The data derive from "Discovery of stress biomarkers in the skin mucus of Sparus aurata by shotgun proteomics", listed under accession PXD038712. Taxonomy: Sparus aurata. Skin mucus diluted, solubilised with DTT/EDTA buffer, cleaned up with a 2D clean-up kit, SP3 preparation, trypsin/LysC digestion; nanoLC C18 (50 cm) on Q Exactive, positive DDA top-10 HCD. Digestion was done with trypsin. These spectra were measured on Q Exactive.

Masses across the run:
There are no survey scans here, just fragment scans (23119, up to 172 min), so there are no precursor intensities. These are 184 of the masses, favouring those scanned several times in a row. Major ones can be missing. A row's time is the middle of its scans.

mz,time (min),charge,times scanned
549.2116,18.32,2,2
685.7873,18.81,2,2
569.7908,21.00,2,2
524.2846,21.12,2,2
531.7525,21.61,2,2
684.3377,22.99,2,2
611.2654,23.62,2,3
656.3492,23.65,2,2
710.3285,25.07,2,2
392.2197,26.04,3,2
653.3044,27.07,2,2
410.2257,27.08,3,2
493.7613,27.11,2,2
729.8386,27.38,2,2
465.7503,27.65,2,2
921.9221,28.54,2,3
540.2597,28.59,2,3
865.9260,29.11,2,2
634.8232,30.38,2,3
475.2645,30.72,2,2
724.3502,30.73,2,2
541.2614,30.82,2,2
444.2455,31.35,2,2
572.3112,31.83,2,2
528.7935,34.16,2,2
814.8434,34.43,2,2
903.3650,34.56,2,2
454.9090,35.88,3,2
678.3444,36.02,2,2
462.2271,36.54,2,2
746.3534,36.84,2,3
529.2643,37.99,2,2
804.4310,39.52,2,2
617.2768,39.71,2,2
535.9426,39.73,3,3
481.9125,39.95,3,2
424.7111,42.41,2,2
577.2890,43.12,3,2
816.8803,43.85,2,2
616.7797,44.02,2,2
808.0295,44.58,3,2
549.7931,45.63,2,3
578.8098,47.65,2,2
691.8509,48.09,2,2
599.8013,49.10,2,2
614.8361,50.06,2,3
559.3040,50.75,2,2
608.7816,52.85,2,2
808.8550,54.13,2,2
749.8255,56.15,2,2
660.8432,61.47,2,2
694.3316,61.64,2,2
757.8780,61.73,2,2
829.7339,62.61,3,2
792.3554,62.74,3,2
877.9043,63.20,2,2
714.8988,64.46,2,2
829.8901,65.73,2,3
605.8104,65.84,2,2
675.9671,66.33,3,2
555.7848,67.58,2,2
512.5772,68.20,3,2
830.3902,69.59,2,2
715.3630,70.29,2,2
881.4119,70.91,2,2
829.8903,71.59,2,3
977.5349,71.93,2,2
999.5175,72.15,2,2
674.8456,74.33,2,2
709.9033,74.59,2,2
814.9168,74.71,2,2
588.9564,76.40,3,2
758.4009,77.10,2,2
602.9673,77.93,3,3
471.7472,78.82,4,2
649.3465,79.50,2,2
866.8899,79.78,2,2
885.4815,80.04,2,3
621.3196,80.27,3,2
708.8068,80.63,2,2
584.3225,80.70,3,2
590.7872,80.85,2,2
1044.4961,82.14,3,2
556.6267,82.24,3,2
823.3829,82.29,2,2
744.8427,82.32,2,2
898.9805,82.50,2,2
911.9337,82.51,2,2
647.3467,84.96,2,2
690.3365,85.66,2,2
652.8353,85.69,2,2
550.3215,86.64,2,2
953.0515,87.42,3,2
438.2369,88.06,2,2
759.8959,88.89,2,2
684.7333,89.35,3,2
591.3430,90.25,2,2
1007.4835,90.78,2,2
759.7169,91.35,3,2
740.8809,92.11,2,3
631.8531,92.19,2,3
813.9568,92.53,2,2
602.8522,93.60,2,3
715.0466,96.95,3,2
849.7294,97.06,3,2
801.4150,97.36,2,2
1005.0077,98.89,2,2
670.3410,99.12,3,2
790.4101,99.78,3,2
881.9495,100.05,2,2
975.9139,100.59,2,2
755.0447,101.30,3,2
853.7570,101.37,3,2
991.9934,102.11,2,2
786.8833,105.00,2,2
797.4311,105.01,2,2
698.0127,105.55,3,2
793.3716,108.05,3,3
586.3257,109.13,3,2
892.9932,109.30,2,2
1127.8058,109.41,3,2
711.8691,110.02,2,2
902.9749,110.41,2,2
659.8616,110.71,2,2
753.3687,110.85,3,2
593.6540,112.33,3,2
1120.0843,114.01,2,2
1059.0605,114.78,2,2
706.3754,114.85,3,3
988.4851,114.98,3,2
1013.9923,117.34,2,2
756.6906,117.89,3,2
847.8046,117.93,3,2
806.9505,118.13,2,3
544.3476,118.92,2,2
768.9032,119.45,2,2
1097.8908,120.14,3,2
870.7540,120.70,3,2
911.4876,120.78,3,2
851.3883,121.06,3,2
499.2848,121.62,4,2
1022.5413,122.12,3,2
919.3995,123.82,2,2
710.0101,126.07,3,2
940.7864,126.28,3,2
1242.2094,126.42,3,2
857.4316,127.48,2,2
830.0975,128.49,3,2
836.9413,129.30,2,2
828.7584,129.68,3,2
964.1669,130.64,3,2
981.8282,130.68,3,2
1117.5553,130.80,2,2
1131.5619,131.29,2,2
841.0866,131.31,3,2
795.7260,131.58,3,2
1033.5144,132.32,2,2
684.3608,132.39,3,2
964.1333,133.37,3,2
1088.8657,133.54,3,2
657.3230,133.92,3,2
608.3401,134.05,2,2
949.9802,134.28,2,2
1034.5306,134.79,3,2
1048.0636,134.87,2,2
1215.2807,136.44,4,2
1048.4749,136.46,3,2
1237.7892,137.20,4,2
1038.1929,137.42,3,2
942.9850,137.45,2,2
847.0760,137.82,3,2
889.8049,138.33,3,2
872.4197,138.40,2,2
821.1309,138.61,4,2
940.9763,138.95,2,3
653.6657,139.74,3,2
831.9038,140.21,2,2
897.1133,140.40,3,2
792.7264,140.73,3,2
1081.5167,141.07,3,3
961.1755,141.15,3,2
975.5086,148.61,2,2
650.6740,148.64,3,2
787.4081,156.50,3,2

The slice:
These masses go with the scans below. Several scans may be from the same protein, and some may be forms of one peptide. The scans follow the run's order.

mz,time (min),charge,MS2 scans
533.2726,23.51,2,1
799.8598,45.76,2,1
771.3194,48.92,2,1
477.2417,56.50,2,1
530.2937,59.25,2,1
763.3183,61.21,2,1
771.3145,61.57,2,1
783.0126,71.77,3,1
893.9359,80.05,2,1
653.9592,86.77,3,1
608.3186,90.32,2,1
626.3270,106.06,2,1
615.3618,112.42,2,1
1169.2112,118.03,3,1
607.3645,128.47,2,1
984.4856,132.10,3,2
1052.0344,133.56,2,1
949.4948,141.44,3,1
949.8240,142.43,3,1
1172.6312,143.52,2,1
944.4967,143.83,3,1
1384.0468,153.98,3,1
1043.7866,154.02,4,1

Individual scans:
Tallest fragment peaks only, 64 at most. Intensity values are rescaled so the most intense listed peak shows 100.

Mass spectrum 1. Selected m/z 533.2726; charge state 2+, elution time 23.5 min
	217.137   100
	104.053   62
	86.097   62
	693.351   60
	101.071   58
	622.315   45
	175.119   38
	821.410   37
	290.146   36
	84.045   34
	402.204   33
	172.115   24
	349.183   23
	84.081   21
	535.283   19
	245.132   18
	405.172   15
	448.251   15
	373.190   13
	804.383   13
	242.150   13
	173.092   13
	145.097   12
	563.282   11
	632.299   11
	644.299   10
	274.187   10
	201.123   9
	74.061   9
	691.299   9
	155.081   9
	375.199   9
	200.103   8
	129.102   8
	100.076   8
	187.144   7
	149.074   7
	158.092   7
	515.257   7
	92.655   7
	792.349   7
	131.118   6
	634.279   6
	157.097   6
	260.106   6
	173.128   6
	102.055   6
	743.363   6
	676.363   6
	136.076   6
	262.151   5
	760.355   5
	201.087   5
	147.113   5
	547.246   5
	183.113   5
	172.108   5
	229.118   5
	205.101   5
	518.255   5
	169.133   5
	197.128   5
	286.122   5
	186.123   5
What each peak is: 175.119 [y1 +R], 262.151 [y2 +S], 349.183 [y3 +S], 448.251 [y4 +V], 535.283 [y5 +S], 622.315 [y6 +S], 693.351 [y7 +A], 821.410 [y8 +Q], 245.132 [b2 +ML], 373.190 [b3 +Q], 158.092 [y1-NH3], 518.255 [y5-NH3], 402.204 [y8-H2O²⁺], 217.137 [a2], 172.108 [int QA-CO], 200.103 [int QA], 242.150 [int LQ], 84.045 [imm. Q-NH3], 86.097 [imm. L/I], 101.071 [imm. Q], 104.053 [imm. M]
Candidate: MLQASSVSSR - 99%
Protein: Desmoplakin b (LOC115591463, A0A671W225)
Looks chimeric with: KAEYALQTGSGDAER, 3+, precursor 532.59. Ions: 375.199 [y3], 547.246 [y5], 563.282 [b5], 634.279 [y6], 676.363 [b6], 691.299 [y7], 792.349 [y8]

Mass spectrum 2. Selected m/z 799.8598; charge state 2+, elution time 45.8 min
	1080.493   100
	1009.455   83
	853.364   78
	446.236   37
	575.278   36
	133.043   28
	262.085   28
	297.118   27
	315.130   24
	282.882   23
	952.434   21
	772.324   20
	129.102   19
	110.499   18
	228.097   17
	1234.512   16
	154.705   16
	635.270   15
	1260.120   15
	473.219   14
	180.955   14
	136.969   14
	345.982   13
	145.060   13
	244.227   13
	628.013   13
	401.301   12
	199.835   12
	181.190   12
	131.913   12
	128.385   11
What each peak is: 446.236 [y4], 575.278 [y5 +E], 853.364 [y7 +YD], 952.434 [y8 +V], 1009.455 [y9 +G], 1080.493 [y10 +A], 145.060 [b2 +GS], 129.102 [y1-H2O], 228.097 [b3-H2O], 262.085 [int TC(+57.02)], 297.118 [int EAN-H2O], 315.130 [int EAN], 133.043 [imm. C(cam)]
Candidate: GSTC(+57.02)IAGVYDEANNK - 99%
Protein: Desmoplakin b (LOC115591463, A0A671W225)

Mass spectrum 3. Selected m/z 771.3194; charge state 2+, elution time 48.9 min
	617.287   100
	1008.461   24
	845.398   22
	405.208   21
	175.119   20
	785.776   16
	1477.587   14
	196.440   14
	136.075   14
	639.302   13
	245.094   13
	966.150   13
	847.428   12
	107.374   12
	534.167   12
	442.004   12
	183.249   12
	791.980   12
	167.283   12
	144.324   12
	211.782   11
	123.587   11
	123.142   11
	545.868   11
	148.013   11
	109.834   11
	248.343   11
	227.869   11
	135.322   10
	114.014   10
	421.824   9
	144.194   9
What each peak is: 175.119 [y1 +R], 405.208 [y3 +TE], 617.287 [y5 +PD], 845.398 [y7 +LD], 1008.461 [y8 +Y], 245.094 [b2 +M(+15.99)P], 534.167 [b4 +EC(+57.02)], 136.075 [imm. Y]
Candidate: M(+15.99)PEC(+57.02)YLDPDTER - 99%
Protein: Desmoplakin b (LOC115591463, A0A671W225)

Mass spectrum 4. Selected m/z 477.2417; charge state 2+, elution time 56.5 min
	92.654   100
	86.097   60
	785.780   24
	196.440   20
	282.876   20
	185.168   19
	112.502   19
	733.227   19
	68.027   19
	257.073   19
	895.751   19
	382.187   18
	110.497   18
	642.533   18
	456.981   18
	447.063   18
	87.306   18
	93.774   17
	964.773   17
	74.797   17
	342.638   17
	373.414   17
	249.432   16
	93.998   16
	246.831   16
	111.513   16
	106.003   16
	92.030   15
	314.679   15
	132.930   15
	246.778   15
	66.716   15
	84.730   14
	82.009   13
What each peak is: nothing assigned
Candidate: no peptide assigned

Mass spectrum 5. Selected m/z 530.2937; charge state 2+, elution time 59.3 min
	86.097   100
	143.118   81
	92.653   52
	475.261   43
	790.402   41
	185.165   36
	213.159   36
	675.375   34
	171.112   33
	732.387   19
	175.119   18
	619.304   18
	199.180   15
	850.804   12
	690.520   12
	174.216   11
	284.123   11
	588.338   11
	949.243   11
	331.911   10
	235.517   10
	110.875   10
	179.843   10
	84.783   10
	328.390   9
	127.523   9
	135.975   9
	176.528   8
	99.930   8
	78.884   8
What each peak is: 175.119 [y1 +R], 475.261 [y4 +TAQ], 588.338 [y5 +I], 675.375 [y6 +S], 790.402 [y7 +D], 171.112 [b2 +GL], 143.118 [a2], 185.165 [int LV-CO], 213.159 [int LV], 86.097 [imm. L/I]
Candidate: GLVDSITAQR - 99%
Protein: Desmoplakin b (LOC115591463, A0A671W225)

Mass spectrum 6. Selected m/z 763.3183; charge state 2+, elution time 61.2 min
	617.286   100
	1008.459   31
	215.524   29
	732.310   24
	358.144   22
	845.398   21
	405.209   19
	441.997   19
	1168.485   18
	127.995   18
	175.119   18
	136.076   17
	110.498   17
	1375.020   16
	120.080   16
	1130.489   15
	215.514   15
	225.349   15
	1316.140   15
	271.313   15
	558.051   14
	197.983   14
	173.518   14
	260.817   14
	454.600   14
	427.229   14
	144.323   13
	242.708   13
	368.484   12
Against scan 3, this peptide measures about 16.00 Da lighter. Shared peaks include that scan's y1, y3, y5, y7 and y8.
What each peak is: 175.119 [y1 +R], 405.209 [y3 +TE], 617.286 [y5 +PD], 732.310 [y6 +D], 845.398 [y7 +L], 1008.459 [y8 +Y], 1168.485 [y9 +C(+57.02)], 358.144 [b3 +MPE], 136.076 [imm. Y]
Candidate: MPEC(+57.02)YLDPDTER - 99%
Protein: Desmoplakin b (LOC115591463, A0A671W225)

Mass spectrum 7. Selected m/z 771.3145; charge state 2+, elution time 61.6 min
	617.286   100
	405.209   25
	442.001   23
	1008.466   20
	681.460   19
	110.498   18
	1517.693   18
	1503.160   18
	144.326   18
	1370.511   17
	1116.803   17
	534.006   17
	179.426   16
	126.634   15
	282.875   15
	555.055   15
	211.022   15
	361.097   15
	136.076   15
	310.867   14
Same precursor as scan 3, but 13 min later. Recurring here: that scan's y3, y5 and y8.
What each peak is: 405.209 [y3 +TER], 617.286 [y5 +PD], 1008.466 [y8 +YLD], 136.076 [imm. Y]
Candidate: M(+15.99)PEC(+57.02)YLDPDTER - 90%
Protein: Desmoplakin b (LOC115591463, A0A671W225)

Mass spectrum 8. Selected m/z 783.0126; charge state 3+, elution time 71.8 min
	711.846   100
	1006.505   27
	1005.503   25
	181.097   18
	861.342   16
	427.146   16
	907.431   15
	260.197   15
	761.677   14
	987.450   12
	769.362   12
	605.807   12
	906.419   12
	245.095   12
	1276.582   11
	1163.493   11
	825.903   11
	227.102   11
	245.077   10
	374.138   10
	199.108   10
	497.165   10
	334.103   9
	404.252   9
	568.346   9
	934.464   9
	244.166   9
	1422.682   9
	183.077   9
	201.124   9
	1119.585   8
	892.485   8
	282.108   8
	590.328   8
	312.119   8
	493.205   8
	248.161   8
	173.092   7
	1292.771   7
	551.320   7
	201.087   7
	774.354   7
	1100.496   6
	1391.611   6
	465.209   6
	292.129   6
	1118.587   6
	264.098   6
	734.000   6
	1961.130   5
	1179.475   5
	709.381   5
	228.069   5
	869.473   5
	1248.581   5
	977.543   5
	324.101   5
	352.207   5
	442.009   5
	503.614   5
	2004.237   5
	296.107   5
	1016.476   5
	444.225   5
What each peak is: 260.197 [y2 +LK], 551.320 [y5 +YGA], 709.381 [y7 +AS], 605.807 [y11²⁺], 1422.682 [y13 +PD], 711.846 [y13²⁺], 769.362 [y14²⁺ +D], 825.903 [y15²⁺ +L], 907.431 [y16²⁺ +Y], 987.450 [y17²⁺ +C(+57.02)], 1100.496 [y19²⁺ +PE], 734.000 [y19³⁺], 245.095 [b2 +M(+15.99)P], 374.138 [b3 +E], 181.097 [b2-CH4SO], 861.342 [b7-CH4SO], 761.677 [parent-CH4SO³⁺], 292.129 [int YGA]
Candidate: M(+15.99)PEC(+57.02)YLDPDTERDASYGALK - 99%
Protein: Desmoplakin b (LOC115591463, A0A671W225)
Looks chimeric with: EAEDIANETWGVTK, 2+, precursor 781.87. Ions: 201.087 [b2], 248.161 [y2], 404.252 [y4], 590.328 [y5], 934.464 [y8], 1005.503 [y9], 1118.587 [y10]

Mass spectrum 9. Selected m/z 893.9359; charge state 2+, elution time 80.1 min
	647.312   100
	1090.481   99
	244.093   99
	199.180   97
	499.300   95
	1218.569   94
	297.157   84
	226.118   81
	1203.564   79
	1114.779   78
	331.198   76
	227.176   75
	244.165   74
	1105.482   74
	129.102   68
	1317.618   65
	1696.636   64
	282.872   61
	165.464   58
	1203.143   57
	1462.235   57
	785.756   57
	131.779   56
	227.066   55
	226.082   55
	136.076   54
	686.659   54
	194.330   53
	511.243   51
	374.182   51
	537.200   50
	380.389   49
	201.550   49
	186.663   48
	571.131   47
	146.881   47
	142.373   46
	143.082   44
What each peak is: 244.165 [y2 +PK], 331.198 [y3 +S], 1090.481 [y9], 1203.564 [y10 +L], 1317.618 [y11 +N], 227.176 [b2 +LL], 129.102 [y1-H2O], 199.180 [a2]
Candidate: LLDQNLC(+57.02)QDLN(+0.98)QSPK - 50% / LLDQNLC(+57.02)QDLNQ(+0.98)SPK - 20% / LLDQNLC(+57.02)Q(+0.98)DLNQSPK - 20%
These differ only in where the modification sits.
Protein: Desmoplakin b (LOC115591463, A0A671W225)

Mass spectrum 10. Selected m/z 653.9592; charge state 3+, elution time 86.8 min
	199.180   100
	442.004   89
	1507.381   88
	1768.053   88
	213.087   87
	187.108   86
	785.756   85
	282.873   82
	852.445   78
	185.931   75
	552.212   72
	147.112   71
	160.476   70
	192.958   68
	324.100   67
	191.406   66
What each peak is: 147.112 [y1 +K], 852.445 [y8], 324.100 [b2 +C(+57.02)Y], 552.212 [b4 +LD]
Candidate: C(+57.02)YLDPDTENDVSYGALK - 90%
Protein: Desmoplakin b (LOC115591463, A0A671W225)

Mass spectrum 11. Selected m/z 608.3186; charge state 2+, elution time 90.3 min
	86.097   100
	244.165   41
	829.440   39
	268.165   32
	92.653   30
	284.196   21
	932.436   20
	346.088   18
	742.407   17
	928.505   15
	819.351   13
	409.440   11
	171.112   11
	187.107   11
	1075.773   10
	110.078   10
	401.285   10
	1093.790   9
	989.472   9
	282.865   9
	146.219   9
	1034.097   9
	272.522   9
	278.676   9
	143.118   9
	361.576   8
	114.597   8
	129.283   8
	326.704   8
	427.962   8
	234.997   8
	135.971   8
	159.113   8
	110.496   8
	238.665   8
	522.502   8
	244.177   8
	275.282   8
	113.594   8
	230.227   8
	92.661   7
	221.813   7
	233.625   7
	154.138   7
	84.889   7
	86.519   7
What each peak is: 244.165 [y2 +PK], 819.351 [y7], 932.436 [y8 +I], 171.112 [b2 +LG], 284.196 [b3 +I], 143.118 [a2], 346.088 [int DDD], 86.097 [imm. L/I]
Candidate: LGIIDDDMVPK - 90%
Protein: Desmoplakin b (LOC115591463, A0A671W225)
Looks chimeric with: VSVVSPEDILR, 2+, precursor 607.34. Ions: 187.107 [b2], 401.285 [y3], 742.407 [y6], 829.440 [y7], 928.505 [y8]

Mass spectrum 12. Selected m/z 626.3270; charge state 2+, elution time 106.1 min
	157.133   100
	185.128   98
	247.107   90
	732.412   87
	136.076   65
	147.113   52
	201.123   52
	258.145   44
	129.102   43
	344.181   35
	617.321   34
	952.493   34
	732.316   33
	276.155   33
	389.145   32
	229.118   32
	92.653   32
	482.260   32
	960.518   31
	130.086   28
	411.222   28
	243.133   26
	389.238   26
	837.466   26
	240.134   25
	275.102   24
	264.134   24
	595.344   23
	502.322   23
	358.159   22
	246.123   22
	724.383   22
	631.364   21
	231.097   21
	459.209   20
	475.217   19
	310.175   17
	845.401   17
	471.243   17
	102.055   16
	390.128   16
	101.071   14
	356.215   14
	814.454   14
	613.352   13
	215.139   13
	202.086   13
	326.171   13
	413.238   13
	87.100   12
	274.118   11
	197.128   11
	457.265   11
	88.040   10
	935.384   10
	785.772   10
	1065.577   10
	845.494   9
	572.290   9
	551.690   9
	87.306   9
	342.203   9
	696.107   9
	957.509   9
What each peak is: 147.113 [y1 +K], 276.155 [y2 +E], 389.238 [y3 +L], 502.322 [y4 +L], 631.364 [y5 +E], 732.412 [y6 +T], 845.494 [y7 +I], 960.518 [y8 +D], 129.102 [y1-H2O], 130.086 [y1-NH3], 258.145 [y2-H2O], 613.352 [y5-H2O], 274.118 [b2-H2O], 275.102 [b2-NH3], 389.145 [b3-H2O], 390.128 [b3-NH3], 732.316 [b6-H2O], 845.401 [b7-H2O], 101.071 [a1], 264.134 [a2], 617.321 [parent-H2O²⁺], 326.171 [int ITE-H2O], 344.181 [int ITE], 356.215 [int ELL], 457.265 [int ITEL], 459.209 [int DITE], 88.040 [imm. D], 102.055 [imm. E], 136.076 [imm. Y]
Candidate: QYDITELLEK - 99%
Protein: Desmoplakin b (LOC115591463, A0A671W225)
Looks chimeric with: LALDIEIATYK, 2+, precursor 625.36. Ions: 185.128 [b2], 310.175 [y2], 411.222 [y3], 413.238 [b4], 482.260 [y4], 595.344 [y5], 724.383 [y6], 837.466 [y7], 952.493 [y8], 1065.577 [y9]

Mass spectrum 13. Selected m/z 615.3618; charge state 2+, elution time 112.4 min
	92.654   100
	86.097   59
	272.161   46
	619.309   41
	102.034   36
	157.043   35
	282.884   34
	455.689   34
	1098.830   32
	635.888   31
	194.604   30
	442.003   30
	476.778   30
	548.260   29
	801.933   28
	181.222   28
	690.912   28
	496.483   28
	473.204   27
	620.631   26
What each peak is: 619.309 [y5], 272.161 [b3 +TGL], 86.097 [imm. L/I]
Candidate: TGLILLPIM(+15.99)DK - 60%
Protein: Desmoplakin b (LOC115591463, A0A671W225), if the peptide is right

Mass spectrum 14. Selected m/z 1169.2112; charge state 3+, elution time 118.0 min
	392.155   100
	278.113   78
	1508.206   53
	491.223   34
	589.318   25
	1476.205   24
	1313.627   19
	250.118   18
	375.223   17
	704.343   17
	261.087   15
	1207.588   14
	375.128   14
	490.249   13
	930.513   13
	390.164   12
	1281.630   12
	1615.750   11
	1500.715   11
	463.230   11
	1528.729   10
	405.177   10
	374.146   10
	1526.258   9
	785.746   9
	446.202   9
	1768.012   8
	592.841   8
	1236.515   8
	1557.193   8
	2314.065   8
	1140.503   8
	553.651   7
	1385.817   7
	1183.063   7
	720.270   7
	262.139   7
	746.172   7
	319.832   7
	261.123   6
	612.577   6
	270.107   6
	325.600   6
What each peak is: 262.139 [y2 +DK], 375.223 [y3 +L], 490.249 [y4 +D], 589.318 [y5 +V], 704.343 [y6 +D], 930.513 [y8 +LI], 1528.729 [y14], 1207.588 [y22²⁺], 1313.627 [y24²⁺ +PD], 1508.206 [y27²⁺ +PYE], 278.113 [b2 +NY], 392.155 [b3 +N], 491.223 [b4 +V], 1281.630 [y24-CH4SO²⁺], 1476.205 [y27-CH4SO²⁺], 261.087 [b2-NH3], 374.146 [b3-H2O], 375.128 [b3-NH3], 1557.193 [b28-H2O²⁺], 250.118 [a2], 463.230 [a4], 261.123 [int PY], 390.164 [int PYE]
Candidate: NYNVPYEPDAM(+15.99)VRPEVSPGEEADLIDVDLDK - 90%
Protein: IST1 homolog (IST1, A0A671TQV3)

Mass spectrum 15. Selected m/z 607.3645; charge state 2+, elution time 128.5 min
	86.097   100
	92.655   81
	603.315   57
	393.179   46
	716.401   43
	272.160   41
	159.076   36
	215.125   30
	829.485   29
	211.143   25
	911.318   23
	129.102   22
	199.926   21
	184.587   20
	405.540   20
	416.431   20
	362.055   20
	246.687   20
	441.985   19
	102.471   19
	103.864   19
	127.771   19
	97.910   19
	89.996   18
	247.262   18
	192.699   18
What each peak is: 393.179 [y3 +MDK], 603.315 [y5 +PI], 716.401 [y6 +L], 829.485 [y7 +L], 159.076 [b2 +TG], 272.160 [b3 +L], 129.102 [y1-H2O], 211.143 [int LP], 86.097 [imm. L/I]
Candidate: TGLILLPIMDK - 99%
Protein: Desmoplakin b (LOC115591463, A0A671W225)

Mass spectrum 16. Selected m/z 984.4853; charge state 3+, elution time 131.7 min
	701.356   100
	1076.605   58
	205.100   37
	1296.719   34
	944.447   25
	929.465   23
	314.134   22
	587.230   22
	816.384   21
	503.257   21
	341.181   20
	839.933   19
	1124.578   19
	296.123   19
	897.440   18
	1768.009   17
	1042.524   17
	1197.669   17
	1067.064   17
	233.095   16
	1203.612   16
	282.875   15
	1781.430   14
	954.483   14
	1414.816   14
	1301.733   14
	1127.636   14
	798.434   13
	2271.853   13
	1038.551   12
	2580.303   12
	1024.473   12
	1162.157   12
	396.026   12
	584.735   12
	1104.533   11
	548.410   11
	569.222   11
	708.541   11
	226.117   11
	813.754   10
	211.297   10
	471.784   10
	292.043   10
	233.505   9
What each peak is: 503.257 [y4], 701.356 [y6 +PT], 816.384 [y7 +D], 929.465 [y8 +I], 839.933 [y16²⁺], 897.440 [y17²⁺ +D], 1067.064 [y20²⁺ +LLL], 1124.578 [y21²⁺ +D], 1203.612 [y23²⁺ +SA], 233.095 [b2 +TM], 205.100 [a2], 296.123 [int PTD-H2O], 314.134 [int PTD], 587.230 [int PTDSAD]
Candidate: TMPTDSADLLLDAQAATGHIIDPTNNQK - 90%
Protein: Desmoplakin b (LOC115591463, A0A671W225)

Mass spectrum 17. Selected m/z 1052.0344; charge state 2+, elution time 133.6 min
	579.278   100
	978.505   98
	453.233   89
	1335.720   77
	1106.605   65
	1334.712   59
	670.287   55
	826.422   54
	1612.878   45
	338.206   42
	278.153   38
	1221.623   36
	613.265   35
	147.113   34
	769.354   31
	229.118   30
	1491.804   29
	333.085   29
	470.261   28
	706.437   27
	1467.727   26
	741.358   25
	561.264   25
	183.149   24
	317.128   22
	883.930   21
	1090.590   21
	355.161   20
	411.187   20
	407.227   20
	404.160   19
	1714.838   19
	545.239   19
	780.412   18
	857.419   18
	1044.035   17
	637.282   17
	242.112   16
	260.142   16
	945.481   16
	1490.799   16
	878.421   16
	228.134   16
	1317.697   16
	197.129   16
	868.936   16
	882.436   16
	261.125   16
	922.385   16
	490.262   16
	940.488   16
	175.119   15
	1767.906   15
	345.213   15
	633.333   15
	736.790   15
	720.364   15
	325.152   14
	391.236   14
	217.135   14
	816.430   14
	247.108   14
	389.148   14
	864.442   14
What each peak is: 147.113 [y1 +K], 278.153 [y2 +M], 391.236 [y3 +L], 633.333 [y5 +NQ], 780.412 [y6 +F], 978.505 [y8 +PT], 1106.605 [y9 +K], 1221.623 [y10 +D], 1334.712 [y11 +L], 1490.799 [y13 +GV], 338.206 [b3 +(-17.03)-QLL], 453.233 [b4 +D], 613.265 [b5 +C(+57.02)], 670.287 [b6 +G], 769.354 [b7 +V], 882.436 [b8 +L], 260.142 [y2-H2O], 261.125 [y2-NH3], 197.129 [a2], 741.358 [a7], 229.118 [int LD], 317.128 [int C(+57.02)GV], 333.085 [int DC(+57.02)G], 389.148 [int LDC(+57.02)], 1335.720 [y11 iso1], 1491.804 [y13 iso1]
Candidate: (-17.03)-QLLDC(+57.02)GVLDKPTFNQLMK - 99%
Protein: Desmoplakin b (LOC115591463, A0A671W225)

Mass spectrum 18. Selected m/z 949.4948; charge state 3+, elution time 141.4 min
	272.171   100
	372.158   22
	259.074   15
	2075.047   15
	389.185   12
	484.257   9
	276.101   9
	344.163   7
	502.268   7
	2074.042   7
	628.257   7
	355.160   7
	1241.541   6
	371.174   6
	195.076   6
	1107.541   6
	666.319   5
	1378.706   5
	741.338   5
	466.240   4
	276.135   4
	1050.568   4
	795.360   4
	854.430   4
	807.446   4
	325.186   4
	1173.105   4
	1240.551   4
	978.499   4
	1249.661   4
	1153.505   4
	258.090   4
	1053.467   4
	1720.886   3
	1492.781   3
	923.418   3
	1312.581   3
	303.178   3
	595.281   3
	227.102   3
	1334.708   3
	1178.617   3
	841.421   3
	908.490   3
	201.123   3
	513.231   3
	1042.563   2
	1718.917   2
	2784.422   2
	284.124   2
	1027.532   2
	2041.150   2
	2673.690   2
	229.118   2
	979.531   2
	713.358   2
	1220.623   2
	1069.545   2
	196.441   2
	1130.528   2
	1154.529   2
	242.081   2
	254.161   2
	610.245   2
What each peak is: 272.171 [y2 +PR], 807.446 [y7], 908.490 [y8 +T], 979.531 [y9 +A], 1050.568 [y10 +A], 1178.617 [y11 +Q], 1249.661 [y12 +A], 1378.706 [y13 +E], 1173.105 [y22²⁺], 276.101 [b2 +QM(+15.99)], 389.185 [b3 +L], 502.268 [b4 +L], 254.161 [y2-H2O], 258.090 [b2-H2O], 259.074 [b2-NH3], 325.186 [b3-CH4SO], 371.174 [b3-H2O], 372.158 [b3-NH3], 484.257 [b4-H2O], 201.123 [int DL-CO], 227.102 [int PE], 229.118 [int DL], 355.160 [int PEQ], 513.231 [int PEQSA], 628.257 [int PEQSAD]
Candidate: QM(+15.99)LLPEQSADLLLEAQAATGHIIDPR - 90%
Protein: Desmoplakin b (LOC115591463, A0A671W225)
Looks chimeric with: FQPGETLTEILDSTASTEQEAEYQR, 3+, precursor 948.44. Ions: 276.135 [b2], 303.178 [y2], 466.240 [y3], 595.281 [y4], 666.319 [y5], 795.360 [y6], 923.418 [y7], 1153.505 [y9]

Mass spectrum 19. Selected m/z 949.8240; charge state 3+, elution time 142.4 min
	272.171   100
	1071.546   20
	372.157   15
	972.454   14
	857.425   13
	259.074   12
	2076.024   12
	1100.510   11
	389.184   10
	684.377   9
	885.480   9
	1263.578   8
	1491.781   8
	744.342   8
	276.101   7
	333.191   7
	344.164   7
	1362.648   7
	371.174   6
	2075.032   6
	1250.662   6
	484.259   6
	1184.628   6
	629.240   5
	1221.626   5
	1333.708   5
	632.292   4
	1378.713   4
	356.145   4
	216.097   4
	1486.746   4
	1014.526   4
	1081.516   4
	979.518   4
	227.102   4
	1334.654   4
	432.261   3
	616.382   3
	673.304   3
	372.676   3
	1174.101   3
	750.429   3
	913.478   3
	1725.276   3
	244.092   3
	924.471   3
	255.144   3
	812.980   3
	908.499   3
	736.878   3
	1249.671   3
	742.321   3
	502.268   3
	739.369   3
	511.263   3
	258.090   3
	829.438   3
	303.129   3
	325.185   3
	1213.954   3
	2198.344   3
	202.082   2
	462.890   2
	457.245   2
What each peak is: 272.171 [y2 +PR], 750.429 [y6], 908.499 [y8 +TG], 979.518 [y9 +A], 1249.671 [y12 +AQA], 1378.713 [y13 +E], 1491.781 [y14 +L], 276.101 [b2 +QM(+15.99)], 389.184 [b3 +L], 502.268 [b4 +L], 255.144 [y2-NH3], 1221.626 [y23-NH3²⁺], 258.090 [b2-H2O], 259.074 [b2-NH3], 325.185 [b3-CH4SO], 371.174 [b3-H2O], 372.157 [b3-NH3], 484.259 [b4-H2O], 227.102 [int PE], 356.145 [int PEE], 629.240 [int PEESAD]
Candidate: QM(+15.99)LLPEESADLLLEAQAATGHIIDPR - 90%
Protein: Desmoplakin b (LOC115591463, A0A671W225)
Looks chimeric with: RAEMANAIDQYVSNTIGEGPDLAVWK, 3+, precursor 950.14. Ions: 333.191 [y2], 432.261 [y3], 616.382 [y5], 673.304 [b6], 744.342 [b7], 857.425 [b8], 885.480 [y8], 972.454 [b9], 1014.526 [y9], 1071.546 [y10], 1100.510 [b10], 1184.628 [y11], 1263.578 [b11], 1362.648 [b12], 1486.746 [y14]

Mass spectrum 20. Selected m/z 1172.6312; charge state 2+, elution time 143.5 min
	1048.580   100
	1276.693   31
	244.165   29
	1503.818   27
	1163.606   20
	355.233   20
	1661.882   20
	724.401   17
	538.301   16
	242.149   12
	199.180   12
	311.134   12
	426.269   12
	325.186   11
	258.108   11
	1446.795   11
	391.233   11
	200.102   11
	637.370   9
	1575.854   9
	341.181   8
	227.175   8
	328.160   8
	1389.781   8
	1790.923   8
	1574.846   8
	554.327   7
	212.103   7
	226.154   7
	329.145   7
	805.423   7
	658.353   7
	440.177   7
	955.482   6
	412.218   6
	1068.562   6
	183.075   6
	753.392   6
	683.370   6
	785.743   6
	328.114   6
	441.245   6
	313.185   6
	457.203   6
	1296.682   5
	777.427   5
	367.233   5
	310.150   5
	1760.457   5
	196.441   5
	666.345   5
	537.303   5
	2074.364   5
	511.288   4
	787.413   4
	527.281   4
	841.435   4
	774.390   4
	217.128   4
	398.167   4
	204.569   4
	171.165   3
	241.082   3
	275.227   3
What each peak is: 244.165 [y2 +PK], 391.233 [y3 +F], 538.301 [y4 +F], 637.370 [y5 +V], 724.401 [y6 +S], 1048.580 [y9 +PNL], 1163.606 [y10 +D], 1276.693 [y11 +L], 1389.781 [y12 +I], 1446.795 [y13 +G], 1503.818 [y14 +G], 1574.846 [y15 +A], 1661.882 [y16 +S], 1790.923 [y17 +E], 227.175 [b2 +LL], 355.233 [b3 +Q], 426.269 [b4 +A], 554.327 [b5 +Q], 683.370 [b6 +E], 841.435 [b8 +SA], 955.482 [b10 +GG], 1068.562 [b11 +I], 1296.682 [b13 +LD], 226.154 [y2-H2O], 537.303 [b5-NH3], 666.345 [b6-NH3], 199.180 [a2], 200.102 [int QA], 212.103 [int PN], 242.149 [int LQ], 258.108 [int QE], 311.134 [int AQE-H2O], 313.185 [int LQA], 325.186 [int PNL], 328.160 [int QAQ], 329.145 [int AQE], 412.218 [int PNLS], 441.245 [int LQAQ], 457.203 [int QAQE], 511.288 [int PNLSV], 658.353 [int PNLSVF], 1575.854 [y15 iso1]
Candidate: LLQAQESAGGILDPNLSVFFPK - 99%
Protein: Desmoplakin b (LOC115591463, A0A671W225)

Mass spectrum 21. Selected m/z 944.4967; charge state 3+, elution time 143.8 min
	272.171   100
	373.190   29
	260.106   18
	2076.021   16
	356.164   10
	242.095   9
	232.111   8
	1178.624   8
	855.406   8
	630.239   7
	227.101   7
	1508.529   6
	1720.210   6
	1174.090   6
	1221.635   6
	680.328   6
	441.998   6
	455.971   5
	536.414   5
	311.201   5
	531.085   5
What each peak is: 272.171 [y2 +PR], 1178.624 [y11], 260.106 [b2 +QM], 373.190 [b3 +L], 1221.635 [y23-NH3²⁺], 242.095 [b2-H2O], 356.164 [b3-NH3], 232.111 [a2], 227.101 [int PE]
Candidate: QMLLPEESADLLLEAQAATGHIIDPR - 35% / QMLLPEQSADLLLEAQAATGHIIDPR via the M+1 peak - 25%
Different peptides fit this precursor.
Protein: Desmoplakin b (LOC115591463, A0A671W225), if the peptide is right

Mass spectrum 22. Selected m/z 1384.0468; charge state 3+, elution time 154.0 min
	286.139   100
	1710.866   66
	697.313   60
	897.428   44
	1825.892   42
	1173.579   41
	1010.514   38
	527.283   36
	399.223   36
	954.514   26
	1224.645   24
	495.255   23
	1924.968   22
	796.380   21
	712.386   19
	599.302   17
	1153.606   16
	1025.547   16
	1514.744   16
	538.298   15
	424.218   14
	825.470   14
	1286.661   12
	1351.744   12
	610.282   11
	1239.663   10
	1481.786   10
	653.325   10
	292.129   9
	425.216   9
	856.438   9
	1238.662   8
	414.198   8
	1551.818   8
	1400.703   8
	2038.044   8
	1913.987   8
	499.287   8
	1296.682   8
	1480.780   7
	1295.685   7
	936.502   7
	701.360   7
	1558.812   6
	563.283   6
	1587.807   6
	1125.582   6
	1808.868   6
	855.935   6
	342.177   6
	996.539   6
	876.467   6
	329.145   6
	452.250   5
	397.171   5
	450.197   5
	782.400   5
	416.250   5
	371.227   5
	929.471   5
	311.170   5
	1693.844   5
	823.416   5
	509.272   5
What each peak is: 424.218 [y3 +YNK], 495.255 [y4 +A], 610.282 [y5 +D], 697.313 [y6 +S], 796.380 [y7 +V], 897.428 [y8 +T], 1010.514 [y9 +L], 1173.579 [y10 +Y], 1286.661 [y11 +L], 1400.703 [y12 +N], 1514.744 [y13 +N], 1710.866 [y15 +PV], 855.935 [y15²⁺], 1825.892 [y16 +D], 1924.968 [y17 +V], 2038.044 [y18 +I], 286.139 [b3 +DGL], 399.223 [b4 +L], 527.283 [b5 +Q], 782.400 [b8 +PGT], 996.539 [b10 +TL], 1125.582 [b11 +E], 1238.662 [b12 +L], 1351.744 [b13 +L], 1480.780 [b14 +E], 1551.818 [b15 +A], 1693.844 [y15-NH3], 1808.868 [y16-NH3], 509.272 [b5-H2O], 371.227 [a4], 499.287 [a5], 292.129 [int SGF], 311.170 [int PVN], 329.145 [int EAQ], 342.177 [int NNL], 425.216 [int PVNN], 538.298 [int PVNNL], 599.302 [int PGTTLE], 701.360 [int PVNNLY], 856.438 [y15²⁺ iso1], 1239.663 [b12 iso1], 1481.786 [b14 iso1]
Candidate: DGLLQPGTTLELLEAQAASGFIVDPVNNLYLTVSDAYNK - 99%
Protein: Desmoplakin b (LOC115591463, A0A671W225)

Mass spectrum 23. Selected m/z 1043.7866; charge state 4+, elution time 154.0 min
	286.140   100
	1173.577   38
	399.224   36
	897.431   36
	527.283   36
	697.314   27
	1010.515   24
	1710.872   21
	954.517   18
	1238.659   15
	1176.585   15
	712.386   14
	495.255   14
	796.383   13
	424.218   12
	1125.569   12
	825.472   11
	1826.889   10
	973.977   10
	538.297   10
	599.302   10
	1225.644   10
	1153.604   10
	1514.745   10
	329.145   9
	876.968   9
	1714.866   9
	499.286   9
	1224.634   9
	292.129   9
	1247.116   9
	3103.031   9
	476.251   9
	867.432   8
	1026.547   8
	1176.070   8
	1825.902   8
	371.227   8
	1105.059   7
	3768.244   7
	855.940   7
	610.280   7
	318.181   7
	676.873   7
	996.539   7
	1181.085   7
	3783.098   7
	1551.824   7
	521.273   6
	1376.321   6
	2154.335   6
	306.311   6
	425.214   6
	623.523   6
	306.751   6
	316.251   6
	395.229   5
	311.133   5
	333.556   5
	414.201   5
Compared with scan 22, this peptide measures about 22.00 Da heavier. The peaks in common include scan 22's y6, y7, y8, y9, y10, y13, y15 and y15²⁺.
What each peak is: 424.218 [y3 +YNK], 495.255 [y4 +A], 610.280 [y5 +D], 697.314 [y6 +S], 796.383 [y7 +V], 897.431 [y8 +T], 1010.515 [y9 +L], 1173.577 [y10 +Y], 1514.745 [y13 +NNL], 1710.872 [y15 +PV], 855.940 [y15²⁺], 973.977 [y17²⁺ +VD(+21.98)], 1176.070 [y21²⁺], 1247.116 [y23²⁺ +AA], 286.140 [b3 +DGL], 399.224 [b4 +L], 527.283 [b5 +Q], 996.539 [b10], 1125.569 [b11 +E], 1238.659 [b12 +L], 1551.824 [b15 +LEA], 371.227 [a4], 499.286 [a5], 292.129 [int SGF], 311.133 [int EAQ-H2O], 318.181 [int GFI], 329.145 [int EAQ], 425.214 [int PVNN], 538.297 [int PVNNL], 599.302 [int PGTTLE]
Candidate: DGLLQPGTTLELLEAQAASGFIVDPVNNLYLTVSDAYNK plus a sodium ion in place of a proton (+21.982 Da), site not determined - 90%
Protein: Desmoplakin b (LOC115591463, A0A671W225)

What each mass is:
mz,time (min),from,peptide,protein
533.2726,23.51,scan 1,MLQASSVSSR,Desmoplakin b (A0A671W225)
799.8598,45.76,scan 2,GSTC(+57.02)IAGVYDEANNK,Desmoplakin b (A0A671W225)
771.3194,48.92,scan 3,M(+15.99)PEC(+57.02)YLDPDTER,Desmoplakin b (A0A671W225)
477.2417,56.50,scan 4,no label,-
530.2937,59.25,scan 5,GLVDSITAQR,Desmoplakin b (A0A671W225)
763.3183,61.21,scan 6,MPEC(+57.02)YLDPDTER,Desmoplakin b (A0A671W225)
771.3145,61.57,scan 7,M(+15.99)PEC(+57.02)YLDPDTER,Desmoplakin b (A0A671W225)
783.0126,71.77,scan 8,M(+15.99)PEC(+57.02)YLDPDTERDASYGALK,Desmoplakin b (A0A671W225)
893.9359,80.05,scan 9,LLDQNLC(+57.02)QDLN(+0.98)QSPK (site uncertain),Desmoplakin b (A0A671W225)
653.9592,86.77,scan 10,C(+57.02)YLDPDTENDVSYGALK,Desmoplakin b (A0A671W225)
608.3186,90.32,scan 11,LGIIDDDMVPK,Desmoplakin b (A0A671W225)
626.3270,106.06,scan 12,QYDITELLEK,Desmoplakin b (A0A671W225)
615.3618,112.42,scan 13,TGLILLPIM(+15.99)DK (uncertain),"Desmoplakin b (A0A671W225), if the peptide is right"
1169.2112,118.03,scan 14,NYNVPYEPDAM(+15.99)VRPEVSPGEEADLIDVDLDK,IST1
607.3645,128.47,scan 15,TGLILLPIMDK,Desmoplakin b (A0A671W225)
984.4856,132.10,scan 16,TMPTDSADLLLDAQAATGHIIDPTNNQK,Desmoplakin b (A0A671W225)
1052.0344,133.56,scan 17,(-17.03)-QLLDC(+57.02)GVLDKPTFNQLMK,Desmoplakin b (A0A671W225)
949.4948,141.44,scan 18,QM(+15.99)LLPEQSADLLLEAQAATGHIIDPR,Desmoplakin b (A0A671W225)
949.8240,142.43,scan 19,QM(+15.99)LLPEESADLLLEAQAATGHIIDPR,Desmoplakin b (A0A671W225)
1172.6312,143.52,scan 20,LLQAQESAGGILDPNLSVFFPK,Desmoplakin b (A0A671W225)
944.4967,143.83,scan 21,QMLLPEESADLLLEAQAATGHIIDPR (only a guess),"Desmoplakin b (A0A671W225), if the peptide is right"
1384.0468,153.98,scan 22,DGLLQPGTTLELLEAQAASGFIVDPVNNLYLTVSDAYNK,Desmoplakin b (A0A671W225)
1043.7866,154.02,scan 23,DGLLQPGTTLELLEAQAASGFIVDPVNNLYLTVSDAYNK with a sodium ion in place of a proton (+21.982 Da); the site is not settled,Desmoplakin b (A0A671W225)

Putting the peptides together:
- Scans 1, 2, 3, 5, 6, 7, 8, 9, 10, 11, 12, 15, 16, 17, 18, 19, 20, 22 and 23: 16 peptides of Desmoplakin b (LOC115591463, A0A671W225). These scans cover residues 1886-1917, 2013-2038, 2198-2215, 2258-2285, 2384-2403, 2829-2850, 3471-3496, 3930-3944, 3954-3992, 4113-4123, 4200-4209, 4444-4453, 4481-4491 and 4606-4615 of its 4676 residues. Scans 13 and 21 may belong here too.